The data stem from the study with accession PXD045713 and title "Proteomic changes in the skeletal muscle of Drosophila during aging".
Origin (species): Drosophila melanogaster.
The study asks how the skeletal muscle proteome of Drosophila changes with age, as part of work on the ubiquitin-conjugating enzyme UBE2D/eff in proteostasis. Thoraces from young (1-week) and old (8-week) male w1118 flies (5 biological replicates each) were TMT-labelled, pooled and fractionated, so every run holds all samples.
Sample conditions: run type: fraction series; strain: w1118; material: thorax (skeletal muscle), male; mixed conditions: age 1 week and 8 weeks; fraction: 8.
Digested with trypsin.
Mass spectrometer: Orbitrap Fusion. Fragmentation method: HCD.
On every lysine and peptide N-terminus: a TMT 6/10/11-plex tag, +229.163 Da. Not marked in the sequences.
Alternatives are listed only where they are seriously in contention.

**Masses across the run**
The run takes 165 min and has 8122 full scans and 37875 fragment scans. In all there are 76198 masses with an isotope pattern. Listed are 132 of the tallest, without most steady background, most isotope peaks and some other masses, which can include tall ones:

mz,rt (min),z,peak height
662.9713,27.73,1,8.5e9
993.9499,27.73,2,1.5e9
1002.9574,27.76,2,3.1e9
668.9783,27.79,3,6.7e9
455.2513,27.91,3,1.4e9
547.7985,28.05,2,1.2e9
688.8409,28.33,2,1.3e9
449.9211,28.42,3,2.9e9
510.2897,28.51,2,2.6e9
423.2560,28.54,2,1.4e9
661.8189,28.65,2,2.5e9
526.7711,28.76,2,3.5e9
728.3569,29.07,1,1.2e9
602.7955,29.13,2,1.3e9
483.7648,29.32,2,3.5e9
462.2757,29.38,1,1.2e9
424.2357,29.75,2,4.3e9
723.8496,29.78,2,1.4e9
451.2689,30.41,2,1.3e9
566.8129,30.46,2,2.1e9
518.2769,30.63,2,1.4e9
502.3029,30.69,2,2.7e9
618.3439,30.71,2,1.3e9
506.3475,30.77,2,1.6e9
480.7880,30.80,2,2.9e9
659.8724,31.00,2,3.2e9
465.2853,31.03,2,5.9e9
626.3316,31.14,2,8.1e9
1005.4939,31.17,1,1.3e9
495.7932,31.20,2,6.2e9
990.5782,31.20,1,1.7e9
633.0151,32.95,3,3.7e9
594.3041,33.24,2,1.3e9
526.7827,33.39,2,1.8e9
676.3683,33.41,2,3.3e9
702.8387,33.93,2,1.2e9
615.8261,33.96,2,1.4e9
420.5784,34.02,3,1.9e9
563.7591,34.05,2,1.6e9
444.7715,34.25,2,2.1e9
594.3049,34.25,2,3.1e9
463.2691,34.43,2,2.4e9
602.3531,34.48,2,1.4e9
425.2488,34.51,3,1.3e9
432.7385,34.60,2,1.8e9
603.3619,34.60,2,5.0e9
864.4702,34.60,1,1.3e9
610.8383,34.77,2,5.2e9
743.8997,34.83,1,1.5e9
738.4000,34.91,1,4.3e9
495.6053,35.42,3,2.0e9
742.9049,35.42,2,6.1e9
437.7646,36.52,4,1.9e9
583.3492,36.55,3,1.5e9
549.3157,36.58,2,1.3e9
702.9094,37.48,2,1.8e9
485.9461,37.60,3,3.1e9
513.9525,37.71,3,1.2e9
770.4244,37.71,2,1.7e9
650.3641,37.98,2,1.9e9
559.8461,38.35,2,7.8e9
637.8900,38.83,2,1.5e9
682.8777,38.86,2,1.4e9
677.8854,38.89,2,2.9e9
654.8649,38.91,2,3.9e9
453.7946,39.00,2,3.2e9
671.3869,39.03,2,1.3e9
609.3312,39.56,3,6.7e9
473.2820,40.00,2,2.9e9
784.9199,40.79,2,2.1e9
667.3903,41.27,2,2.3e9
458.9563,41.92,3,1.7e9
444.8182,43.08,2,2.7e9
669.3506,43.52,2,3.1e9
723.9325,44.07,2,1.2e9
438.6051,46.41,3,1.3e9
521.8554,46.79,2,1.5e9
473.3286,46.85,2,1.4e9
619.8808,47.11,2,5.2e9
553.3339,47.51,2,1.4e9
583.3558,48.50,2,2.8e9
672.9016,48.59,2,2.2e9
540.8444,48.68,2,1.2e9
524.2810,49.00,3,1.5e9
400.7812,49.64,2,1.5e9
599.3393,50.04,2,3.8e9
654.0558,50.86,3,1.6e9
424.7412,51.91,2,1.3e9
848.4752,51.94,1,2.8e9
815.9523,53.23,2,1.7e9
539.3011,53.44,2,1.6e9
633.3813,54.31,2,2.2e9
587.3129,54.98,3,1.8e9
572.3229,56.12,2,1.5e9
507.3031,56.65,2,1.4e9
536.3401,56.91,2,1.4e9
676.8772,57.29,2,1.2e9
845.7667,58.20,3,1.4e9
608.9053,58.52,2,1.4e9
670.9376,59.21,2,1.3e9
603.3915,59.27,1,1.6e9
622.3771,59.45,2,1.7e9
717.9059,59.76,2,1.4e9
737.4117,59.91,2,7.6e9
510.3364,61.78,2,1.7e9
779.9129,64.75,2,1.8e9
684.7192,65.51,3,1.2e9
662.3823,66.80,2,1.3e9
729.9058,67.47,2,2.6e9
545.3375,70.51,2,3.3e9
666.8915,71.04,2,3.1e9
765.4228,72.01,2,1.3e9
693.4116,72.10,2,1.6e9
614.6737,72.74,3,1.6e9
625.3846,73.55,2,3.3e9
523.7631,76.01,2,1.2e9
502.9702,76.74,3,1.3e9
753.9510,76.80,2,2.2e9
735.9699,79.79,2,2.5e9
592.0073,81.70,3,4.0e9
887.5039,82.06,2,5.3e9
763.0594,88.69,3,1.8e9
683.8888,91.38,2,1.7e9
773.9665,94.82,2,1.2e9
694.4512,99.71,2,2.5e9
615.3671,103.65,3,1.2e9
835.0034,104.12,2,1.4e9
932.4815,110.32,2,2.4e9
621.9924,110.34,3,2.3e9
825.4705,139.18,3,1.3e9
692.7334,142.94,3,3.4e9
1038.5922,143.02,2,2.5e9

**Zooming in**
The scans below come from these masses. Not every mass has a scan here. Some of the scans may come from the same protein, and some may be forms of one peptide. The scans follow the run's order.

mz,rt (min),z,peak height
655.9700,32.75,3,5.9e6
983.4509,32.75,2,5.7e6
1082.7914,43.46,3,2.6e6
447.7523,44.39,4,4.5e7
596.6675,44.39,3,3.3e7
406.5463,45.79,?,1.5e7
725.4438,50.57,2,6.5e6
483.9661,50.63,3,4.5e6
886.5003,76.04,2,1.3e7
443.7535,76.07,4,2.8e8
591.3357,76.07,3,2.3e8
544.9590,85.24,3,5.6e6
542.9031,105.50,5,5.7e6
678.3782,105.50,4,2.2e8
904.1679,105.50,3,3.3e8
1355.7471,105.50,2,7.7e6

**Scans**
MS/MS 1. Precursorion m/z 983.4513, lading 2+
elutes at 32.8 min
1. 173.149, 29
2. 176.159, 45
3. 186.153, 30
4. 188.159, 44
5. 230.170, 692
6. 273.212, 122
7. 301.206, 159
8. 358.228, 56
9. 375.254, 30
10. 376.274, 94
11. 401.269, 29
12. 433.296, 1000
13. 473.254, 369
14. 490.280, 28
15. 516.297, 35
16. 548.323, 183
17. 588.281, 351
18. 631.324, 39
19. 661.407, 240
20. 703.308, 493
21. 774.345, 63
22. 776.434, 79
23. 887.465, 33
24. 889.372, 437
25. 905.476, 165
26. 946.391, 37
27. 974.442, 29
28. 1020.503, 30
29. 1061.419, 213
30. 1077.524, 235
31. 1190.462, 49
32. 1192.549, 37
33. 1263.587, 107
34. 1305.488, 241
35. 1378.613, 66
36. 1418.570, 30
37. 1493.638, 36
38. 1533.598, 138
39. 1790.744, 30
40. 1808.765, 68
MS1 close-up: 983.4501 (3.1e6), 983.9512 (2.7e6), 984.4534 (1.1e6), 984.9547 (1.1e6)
Leading candidate: AGDDDADGDEDIDGK
Estimated probability: 99%
Lower-ranked matches: nothing close
Matched peaks:
376.27 → y1+
433.30 → y2+
548.32 → y3+
661.41 → y4+
776.43 → y5+
905.48 → y6+
1020.50 → y7+
1077.52 → y8+
1192.55 → y9+
1263.59 → y10+
1378.61 → y11+
1493.64 → y12+
301.21 → b1+
358.23 → b2+
473.25 → b3+
588.28 → b4+
703.31 → b5+
774.35 → b6+
889.37 → b7+
946.39 → b8+
1061.42 → b9+
1190.46 → b10+
1305.49 → b11+
1418.57 → b12+
1533.60 → b13+
887.47 → y6-H2O+
273.21 → a1+
974.44 → parent-H2O++
230.17 → tag ion

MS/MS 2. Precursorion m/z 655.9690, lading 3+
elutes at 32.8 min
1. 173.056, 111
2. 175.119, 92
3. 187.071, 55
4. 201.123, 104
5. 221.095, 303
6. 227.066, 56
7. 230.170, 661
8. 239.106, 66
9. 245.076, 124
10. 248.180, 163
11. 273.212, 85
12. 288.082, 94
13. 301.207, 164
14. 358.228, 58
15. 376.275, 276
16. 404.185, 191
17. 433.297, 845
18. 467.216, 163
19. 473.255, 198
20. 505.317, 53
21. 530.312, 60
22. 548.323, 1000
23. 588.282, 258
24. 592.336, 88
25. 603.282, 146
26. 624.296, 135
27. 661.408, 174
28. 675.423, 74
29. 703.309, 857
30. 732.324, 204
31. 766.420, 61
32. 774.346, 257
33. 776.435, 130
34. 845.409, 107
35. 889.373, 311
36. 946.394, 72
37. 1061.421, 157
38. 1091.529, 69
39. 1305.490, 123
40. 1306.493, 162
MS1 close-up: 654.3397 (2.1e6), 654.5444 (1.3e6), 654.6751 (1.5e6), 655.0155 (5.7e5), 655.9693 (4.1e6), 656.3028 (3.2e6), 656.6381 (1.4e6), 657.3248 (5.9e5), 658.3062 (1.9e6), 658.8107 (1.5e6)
Same neutral mass as scan 1, in a different charge state and at about the same time. The peaks in common include that scan's b8+, b9+, b11+, y1+, y2+, y3+, y4+ and y5+.
Leading candidate: AGDDDADGDEDIDGK
Estimated probability: 99%
Lower-ranked matches: nothing close
Matched peaks:
376.28 → y1+
433.30 → y2+
548.32 → y3+
661.41 → y4+
776.44 → y5+
301.21 → b1+
358.23 → b2+
473.26 → b3+
588.28 → b4+
703.31 → b5+
774.35 → b6+
889.37 → b7+
946.39 → b8+
1061.42 → b9+
1305.49 → b11+
530.31 → y3-H2O+
273.21 → a1+
173.06 → int(GD)
187.07 → int(DA)
227.07 → int(DE-H2O)
245.08 → int(DE)
288.08 → int(GDD)
230.17 → tag ion
1306.49 → b11+ isotope

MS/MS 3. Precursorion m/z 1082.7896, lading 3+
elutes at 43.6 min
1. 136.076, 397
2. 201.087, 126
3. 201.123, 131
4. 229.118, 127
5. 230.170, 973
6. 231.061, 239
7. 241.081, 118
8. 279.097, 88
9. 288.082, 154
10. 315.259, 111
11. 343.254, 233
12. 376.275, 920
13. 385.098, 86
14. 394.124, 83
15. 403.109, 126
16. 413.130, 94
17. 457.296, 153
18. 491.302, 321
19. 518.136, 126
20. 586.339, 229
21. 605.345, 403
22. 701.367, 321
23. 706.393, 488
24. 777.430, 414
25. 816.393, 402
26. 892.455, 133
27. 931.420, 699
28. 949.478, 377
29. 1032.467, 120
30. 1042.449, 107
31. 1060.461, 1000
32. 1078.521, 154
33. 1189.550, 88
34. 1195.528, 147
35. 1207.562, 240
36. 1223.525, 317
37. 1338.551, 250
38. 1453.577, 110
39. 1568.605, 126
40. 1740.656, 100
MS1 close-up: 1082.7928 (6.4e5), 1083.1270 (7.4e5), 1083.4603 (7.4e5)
Leading candidate: LNEDDDEYDDDGDAEVEEGDATNDK
Estimated probability: 99%
Lower-ranked matches: nothing close
Matched peaks:
376.28 → y1+
491.30 → y2+
605.35 → y3+
706.39 → y4+
777.43 → y5+
892.46 → y6+
949.48 → y7+
1078.52 → y8+
1207.56 → y9+
343.25 → b1+
457.30 → b2+
586.34 → b3+
701.37 → b4+
816.39 → b5+
931.42 → b6+
1060.46 → b7+
1223.53 → b8+
1338.55 → b9+
1453.58 → b10+
1568.61 → b11+
1740.66 → b13+
1189.55 → y9-H2O+
1042.45 → b7-H2O+
315.26 → a1+
1032.47 → a7+
1195.53 → a8+
201.09 → int(AE)
201.12 → int(EV-CO)
229.12 → int(EV)
231.06 → int(DD)
279.10 → int(YD)
288.08 → int(DDG)
394.12 → int(YDD)
403.11 → int(DDDG)
136.08 → Y immonium
230.17 → tag ion

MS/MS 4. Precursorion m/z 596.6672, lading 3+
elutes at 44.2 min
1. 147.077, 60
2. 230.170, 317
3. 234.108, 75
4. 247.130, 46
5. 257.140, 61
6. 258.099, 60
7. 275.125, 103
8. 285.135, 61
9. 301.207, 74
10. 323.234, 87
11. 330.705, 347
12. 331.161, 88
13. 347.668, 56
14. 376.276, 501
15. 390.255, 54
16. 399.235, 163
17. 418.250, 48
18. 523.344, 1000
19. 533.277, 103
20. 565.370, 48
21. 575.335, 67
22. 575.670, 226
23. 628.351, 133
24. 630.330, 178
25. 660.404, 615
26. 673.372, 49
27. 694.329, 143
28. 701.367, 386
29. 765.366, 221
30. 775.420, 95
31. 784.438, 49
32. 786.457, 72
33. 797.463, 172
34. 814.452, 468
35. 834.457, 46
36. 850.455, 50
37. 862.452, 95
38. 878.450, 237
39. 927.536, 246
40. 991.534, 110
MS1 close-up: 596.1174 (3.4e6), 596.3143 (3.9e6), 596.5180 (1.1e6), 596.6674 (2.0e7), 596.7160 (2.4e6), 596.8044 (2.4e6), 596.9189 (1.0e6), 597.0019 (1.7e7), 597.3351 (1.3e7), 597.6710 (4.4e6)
Leading candidate: TSM(+15.99)EALIHHFK
Estimated probability: 99%
Lower-ranked matches: nothing close
Matched peaks:
376.28 → y1+
523.34 → y2+
660.40 → y3+
330.71 → y3++
797.46 → y4+
399.24 → y4++
418.25 → b2+
694.33 → b4+
765.37 → b5+
878.45 → b6+
991.53 → b7+
630.33 → b4-CH4SO+
701.37 → b5-CH4SO+
814.45 → b6-CH4SO+
927.54 → b7-CH4SO+
390.26 → a2+
850.46 → a6+
575.34 → parent-CH4SO+++
247.13 → int(HH-CO)
257.14 → int(HF-CO)
275.13 → int(HH)
285.14 → int(HF)
230.17 → tag ion

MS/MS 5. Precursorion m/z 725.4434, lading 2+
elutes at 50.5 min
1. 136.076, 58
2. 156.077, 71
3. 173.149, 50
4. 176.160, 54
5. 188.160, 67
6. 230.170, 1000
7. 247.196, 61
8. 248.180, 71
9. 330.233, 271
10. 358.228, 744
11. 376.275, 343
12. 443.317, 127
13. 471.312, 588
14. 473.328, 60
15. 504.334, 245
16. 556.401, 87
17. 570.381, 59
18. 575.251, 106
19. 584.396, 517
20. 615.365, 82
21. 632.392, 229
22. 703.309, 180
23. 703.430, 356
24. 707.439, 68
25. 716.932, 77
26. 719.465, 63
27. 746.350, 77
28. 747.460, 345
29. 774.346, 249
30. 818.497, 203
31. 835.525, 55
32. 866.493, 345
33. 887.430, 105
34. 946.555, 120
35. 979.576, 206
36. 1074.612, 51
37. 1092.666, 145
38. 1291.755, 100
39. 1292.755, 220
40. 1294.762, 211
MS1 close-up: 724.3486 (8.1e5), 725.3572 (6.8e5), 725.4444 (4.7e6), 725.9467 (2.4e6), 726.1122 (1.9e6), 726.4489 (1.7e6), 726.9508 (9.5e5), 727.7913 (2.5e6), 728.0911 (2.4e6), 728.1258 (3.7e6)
Leading candidate: QLLYAQQK
Estimated probability: 99%
Lower-ranked matches: nothing close
Matched peaks:
376.28 → y1+
504.33 → y2+
632.39 → y3+
703.43 → y4+
866.49 → y5+
979.58 → y6+
1092.67 → y7+
358.23 → b1+
471.31 → b2+
584.40 → b3+
747.46 → b4+
818.50 → b5+
946.56 → b6+
1074.61 → b7+
615.37 → y3-NH3+
330.23 → a1+
443.32 → a2+
556.40 → a3+
719.47 → a4+
716.93 → parent-NH3++
136.08 → Y immonium
230.17 → tag ion

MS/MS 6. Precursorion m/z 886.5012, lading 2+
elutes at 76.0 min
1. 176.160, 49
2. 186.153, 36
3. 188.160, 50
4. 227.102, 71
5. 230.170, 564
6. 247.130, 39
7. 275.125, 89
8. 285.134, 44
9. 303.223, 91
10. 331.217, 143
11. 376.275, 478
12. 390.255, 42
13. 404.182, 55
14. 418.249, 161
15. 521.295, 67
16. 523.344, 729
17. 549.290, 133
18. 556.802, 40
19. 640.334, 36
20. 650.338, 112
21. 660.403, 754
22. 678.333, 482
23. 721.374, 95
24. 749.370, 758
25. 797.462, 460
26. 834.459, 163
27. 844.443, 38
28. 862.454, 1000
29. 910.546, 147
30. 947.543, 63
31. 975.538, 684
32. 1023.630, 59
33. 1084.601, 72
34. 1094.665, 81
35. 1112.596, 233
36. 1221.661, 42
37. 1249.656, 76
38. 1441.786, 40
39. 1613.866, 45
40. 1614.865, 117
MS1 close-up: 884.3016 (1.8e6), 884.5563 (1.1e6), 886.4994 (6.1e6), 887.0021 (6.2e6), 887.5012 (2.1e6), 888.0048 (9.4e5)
Compared with scan 4, this peptide measures about 15.99 Da lighter. The peaks in common include scan 4's b2+, y1+, y2+, y3+ and y4+. Shifted by that mass: scan 4's b4+ to 678.33, b5+ to 749.37, b6+ to 862.45, b7+ to 975.54.
Leading candidate: TSMEALIHHFK
Estimated probability: 99%
Lower-ranked matches: nothing close
Matched peaks:
376.28 → y1+
523.34 → y2+
660.40 → y3+
797.46 → y4+
910.55 → y5+
1023.63 → y6+
1094.67 → y7+
1441.79 → y10+
331.22 → b1+
418.25 → b2+
549.29 → b3+
678.33 → b4+
749.37 → b5+
862.45 → b6+
975.54 → b7+
1112.60 → b8+
556.80 → b8++
1249.66 → b9+
844.44 → b6-H2O+
303.22 → a1+
390.26 → a2+
521.30 → a3+
650.34 → a4+
721.37 → a5+
834.46 → a6+
947.54 → a7+
1084.60 → a8+
1221.66 → a9+
247.13 → int(HH-CO)
275.13 → int(HH)
285.13 → int(HF)
230.17 → tag ion

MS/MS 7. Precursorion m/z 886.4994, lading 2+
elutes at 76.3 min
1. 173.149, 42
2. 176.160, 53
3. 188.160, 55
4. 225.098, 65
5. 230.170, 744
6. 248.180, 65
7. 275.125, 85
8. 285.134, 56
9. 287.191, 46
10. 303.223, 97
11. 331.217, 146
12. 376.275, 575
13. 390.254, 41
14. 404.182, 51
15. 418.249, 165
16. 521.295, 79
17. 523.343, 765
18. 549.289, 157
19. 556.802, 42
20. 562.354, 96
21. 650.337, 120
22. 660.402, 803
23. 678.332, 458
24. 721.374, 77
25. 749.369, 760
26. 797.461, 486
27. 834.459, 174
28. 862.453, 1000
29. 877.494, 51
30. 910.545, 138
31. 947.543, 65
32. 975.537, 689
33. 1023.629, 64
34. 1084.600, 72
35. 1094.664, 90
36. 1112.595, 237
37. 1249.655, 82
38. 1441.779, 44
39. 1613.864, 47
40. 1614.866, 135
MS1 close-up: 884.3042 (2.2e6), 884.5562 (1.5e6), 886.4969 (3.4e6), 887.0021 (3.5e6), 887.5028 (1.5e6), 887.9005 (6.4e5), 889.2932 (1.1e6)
The same precursor as scan 6 and at about the same time. Shared peaks include that scan's y1+, y2+, y3+, y4+, y5+, y6+, y7+ and y10+.
Leading candidate: TSMEALIHHFK
Estimated probability: 99%
Lower-ranked matches: nothing close
Matched peaks:
376.28 → y1+
523.34 → y2+
660.40 → y3+
797.46 → y4+
910.55 → y5+
1023.63 → y6+
1094.66 → y7+
1441.78 → y10+
331.22 → b1+
418.25 → b2+
549.29 → b3+
678.33 → b4+
749.37 → b5+
862.45 → b6+
975.54 → b7+
1112.60 → b8+
556.80 → b8++
1249.66 → b9+
303.22 → a1+
390.25 → a2+
521.30 → a3+
650.34 → a4+
721.37 → a5+
834.46 → a6+
947.54 → a7+
1084.60 → a8+
877.49 → parent-H2O++
275.13 → int(HH)
285.13 → int(HF)
230.17 → tag ion

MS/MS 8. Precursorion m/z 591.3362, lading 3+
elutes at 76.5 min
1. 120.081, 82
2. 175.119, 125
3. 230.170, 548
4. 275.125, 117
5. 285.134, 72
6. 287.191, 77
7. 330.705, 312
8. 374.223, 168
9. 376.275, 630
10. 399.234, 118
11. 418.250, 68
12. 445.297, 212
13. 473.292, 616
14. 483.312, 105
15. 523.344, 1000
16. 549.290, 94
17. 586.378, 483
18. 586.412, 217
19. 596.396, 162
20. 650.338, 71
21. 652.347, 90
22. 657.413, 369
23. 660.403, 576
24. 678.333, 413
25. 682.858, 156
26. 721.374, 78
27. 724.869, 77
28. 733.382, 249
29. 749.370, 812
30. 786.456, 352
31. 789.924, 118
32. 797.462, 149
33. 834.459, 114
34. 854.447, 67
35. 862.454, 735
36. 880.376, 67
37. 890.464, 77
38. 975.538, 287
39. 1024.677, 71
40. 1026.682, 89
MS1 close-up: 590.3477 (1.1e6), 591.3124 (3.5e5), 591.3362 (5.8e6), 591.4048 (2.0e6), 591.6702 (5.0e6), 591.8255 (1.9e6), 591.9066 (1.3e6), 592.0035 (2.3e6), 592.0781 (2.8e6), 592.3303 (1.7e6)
Same neutral mass as scan 6, at another charge and at about the same time. The peaks in common include that scan's b4+, b5+, b6+, b7+, y1+, y2+, y3+ and y4+.
Leading candidate: TSMEALIHHFK
Estimated probability: 99%
Lower-ranked matches: nothing close
Matched peaks:
376.28 → y1+
523.34 → y2+
660.40 → y3+
330.71 → y3++
797.46 → y4+
399.23 → y4++
418.25 → b2+
549.29 → b3+
678.33 → b4+
749.37 → b5+
862.45 → b6+
975.54 → b7+
650.34 → a4+
721.37 → a5+
834.46 → a6+
275.13 → int(HH)
285.13 → int(HF)
120.08 → F immonium
230.17 → tag ion

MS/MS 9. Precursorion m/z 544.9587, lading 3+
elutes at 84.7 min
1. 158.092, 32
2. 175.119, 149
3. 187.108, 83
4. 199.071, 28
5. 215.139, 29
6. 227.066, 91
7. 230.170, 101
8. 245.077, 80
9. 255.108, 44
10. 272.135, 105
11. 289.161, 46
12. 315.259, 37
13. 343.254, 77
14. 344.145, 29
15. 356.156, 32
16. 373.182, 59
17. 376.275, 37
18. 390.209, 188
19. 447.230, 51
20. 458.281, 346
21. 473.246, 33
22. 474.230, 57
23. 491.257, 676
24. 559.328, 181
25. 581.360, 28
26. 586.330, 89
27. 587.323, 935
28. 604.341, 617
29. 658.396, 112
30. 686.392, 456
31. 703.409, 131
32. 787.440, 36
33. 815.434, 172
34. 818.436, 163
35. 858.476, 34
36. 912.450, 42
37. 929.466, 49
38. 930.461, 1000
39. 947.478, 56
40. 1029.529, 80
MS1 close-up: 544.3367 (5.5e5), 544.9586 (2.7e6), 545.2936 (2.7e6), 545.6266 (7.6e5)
Leading candidate: LDEVEDVLTTNR
Estimated probability: 99%
Lower-ranked matches: nothing close
Matched peaks:
175.12 → y1+
289.16 → y2+
390.21 → y3+
491.26 → y4+
604.34 → y5+
703.41 → y6+
818.44 → y7+
947.48 → y8+
343.25 → b1+
458.28 → b2+
587.32 → b3+
686.39 → b4+
815.43 → b5+
930.46 → b6+
1029.53 → b7+
158.09 → y1-NH3+
272.14 → y2-NH3+
373.18 → y3-NH3+
473.25 → y4-H2O+
474.23 → y4-NH3+
586.33 → y5-H2O+
929.47 → y8-H2O+
912.45 → b6-H2O+
315.26 → a1+
559.33 → a3+
658.40 → a4+
787.44 → a5+
215.14 → int(LT)
227.07 → int(DE-H2O)
245.08 → int(DE)
344.15 → int(DEV)
230.17 → tag ion

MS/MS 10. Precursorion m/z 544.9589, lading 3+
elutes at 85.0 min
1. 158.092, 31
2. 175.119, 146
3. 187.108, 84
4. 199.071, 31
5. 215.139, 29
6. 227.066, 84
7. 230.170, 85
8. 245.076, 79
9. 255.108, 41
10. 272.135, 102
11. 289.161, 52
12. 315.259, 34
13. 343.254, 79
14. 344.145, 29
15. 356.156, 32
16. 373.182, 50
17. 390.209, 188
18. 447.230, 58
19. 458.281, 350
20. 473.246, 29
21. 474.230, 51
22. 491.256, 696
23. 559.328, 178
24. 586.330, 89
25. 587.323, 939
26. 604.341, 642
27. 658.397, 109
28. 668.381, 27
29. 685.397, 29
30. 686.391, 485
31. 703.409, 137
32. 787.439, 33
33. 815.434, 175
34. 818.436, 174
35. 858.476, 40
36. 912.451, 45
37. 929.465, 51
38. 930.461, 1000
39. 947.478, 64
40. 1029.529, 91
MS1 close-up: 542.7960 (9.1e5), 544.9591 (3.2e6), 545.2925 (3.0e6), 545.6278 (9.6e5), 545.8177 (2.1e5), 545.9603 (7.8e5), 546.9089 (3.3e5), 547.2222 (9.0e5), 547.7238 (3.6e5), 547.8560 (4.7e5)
The same precursor as scan 9 and at about the same time. The peaks in common include scan 9's y1+, y2+, y3+, y4+, y5+, y6+, y7+ and y8+.
Leading candidate: LDEVEDVLTTNR
Estimated probability: 99%
Lower-ranked matches: nothing close
Matched peaks:
175.12 → y1+
289.16 → y2+
390.21 → y3+
491.26 → y4+
604.34 → y5+
703.41 → y6+
818.44 → y7+
947.48 → y8+
343.25 → b1+
458.28 → b2+
587.32 → b3+
686.39 → b4+
815.43 → b5+
930.46 → b6+
1029.53 → b7+
158.09 → y1-NH3+
272.14 → y2-NH3+
373.18 → y3-NH3+
473.25 → y4-H2O+
474.23 → y4-NH3+
586.33 → y5-H2O+
685.40 → y6-H2O+
929.47 → y8-H2O+
668.38 → b4-H2O+
912.45 → b6-H2O+
315.26 → a1+
559.33 → a3+
658.40 → a4+
787.44 → a5+
215.14 → int(LT)
227.07 → int(DE-H2O)
245.08 → int(DE)
344.15 → int(DEV)
230.17 → tag ion

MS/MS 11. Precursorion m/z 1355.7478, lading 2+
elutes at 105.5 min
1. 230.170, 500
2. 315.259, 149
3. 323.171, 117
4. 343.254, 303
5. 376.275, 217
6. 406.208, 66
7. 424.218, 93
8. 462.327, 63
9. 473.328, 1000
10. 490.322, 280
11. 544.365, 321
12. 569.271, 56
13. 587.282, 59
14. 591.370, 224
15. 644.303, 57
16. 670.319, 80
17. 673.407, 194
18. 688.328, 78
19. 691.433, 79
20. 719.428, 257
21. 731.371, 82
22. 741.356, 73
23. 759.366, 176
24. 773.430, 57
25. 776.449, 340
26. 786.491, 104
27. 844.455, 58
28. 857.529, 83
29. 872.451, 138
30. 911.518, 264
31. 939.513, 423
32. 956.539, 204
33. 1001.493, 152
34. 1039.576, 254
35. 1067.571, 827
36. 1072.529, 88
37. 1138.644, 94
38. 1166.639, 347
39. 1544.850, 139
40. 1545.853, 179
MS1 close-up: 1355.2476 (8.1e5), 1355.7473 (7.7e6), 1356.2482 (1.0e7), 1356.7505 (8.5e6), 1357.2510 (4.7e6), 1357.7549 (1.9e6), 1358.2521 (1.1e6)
Leading candidate: LFTQGYQVPPGATYTAIEAPK
Estimated probability: 99%
Lower-ranked matches: nothing close
Matched peaks:
376.28 → y1+
473.33 → y2+
544.37 → y3+
673.41 → y4+
786.49 → y5+
857.53 → y6+
1544.85 → y13+
343.25 → b1+
490.32 → b2+
591.37 → b3+
719.43 → b4+
776.45 → b5+
939.51 → b6+
1067.57 → b7+
1166.64 → b8+
315.26 → a1+
462.33 → a2+
691.43 → a4+
911.52 → a6+
1039.58 → a7+
1138.64 → a8+
323.17 → int(PPGA)
424.22 → int(PPGAT)
587.28 → int(PPGATY)
230.17 → tag ion
1545.85 → y13+ isotope

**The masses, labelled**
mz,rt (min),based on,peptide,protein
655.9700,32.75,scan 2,AGDDDADGDEDIDGK,Ciz1
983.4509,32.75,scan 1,AGDDDADGDEDIDGK,Ciz1
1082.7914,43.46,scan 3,LNEDDDEYDDDGDAEVEEGDATNDK,Ciz1
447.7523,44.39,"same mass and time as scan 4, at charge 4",TSM(+15.99)EALIHHFK,ND-49
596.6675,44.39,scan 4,TSM(+15.99)EALIHHFK,ND-49
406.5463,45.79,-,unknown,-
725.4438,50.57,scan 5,QLLYAQQK,Ciz1
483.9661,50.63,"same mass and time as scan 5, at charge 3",QLLYAQQK,Ciz1
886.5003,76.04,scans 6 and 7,TSMEALIHHFK,ND-49
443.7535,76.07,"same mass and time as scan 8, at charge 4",TSMEALIHHFK,ND-49
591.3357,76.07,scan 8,TSMEALIHHFK,ND-49
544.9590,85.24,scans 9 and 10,LDEVEDVLTTNR,ND-49
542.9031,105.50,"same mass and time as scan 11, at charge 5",LFTQGYQVPPGATYTAIEAPK,ND-49
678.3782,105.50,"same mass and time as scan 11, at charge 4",LFTQGYQVPPGATYTAIEAPK,ND-49
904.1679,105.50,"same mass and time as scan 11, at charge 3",LFTQGYQVPPGATYTAIEAPK,ND-49
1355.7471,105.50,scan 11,LFTQGYQVPPGATYTAIEAPK,ND-49

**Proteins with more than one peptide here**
- Scans 1, 2, 3 and 5: 3 peptides of Ciz1 zinc finger protein, isoform A (Ciz1, Q9VT61). These scans cover residues 240-247 and 733-772 of its 919 residues.
- Scans 4, 6, 7, 8, 9, 10 and 11: 3 peptides of Complex I-49kD (ND-49, Q9V4E0). These scans cover residues 260-271 and 378-409 of its 468 residues.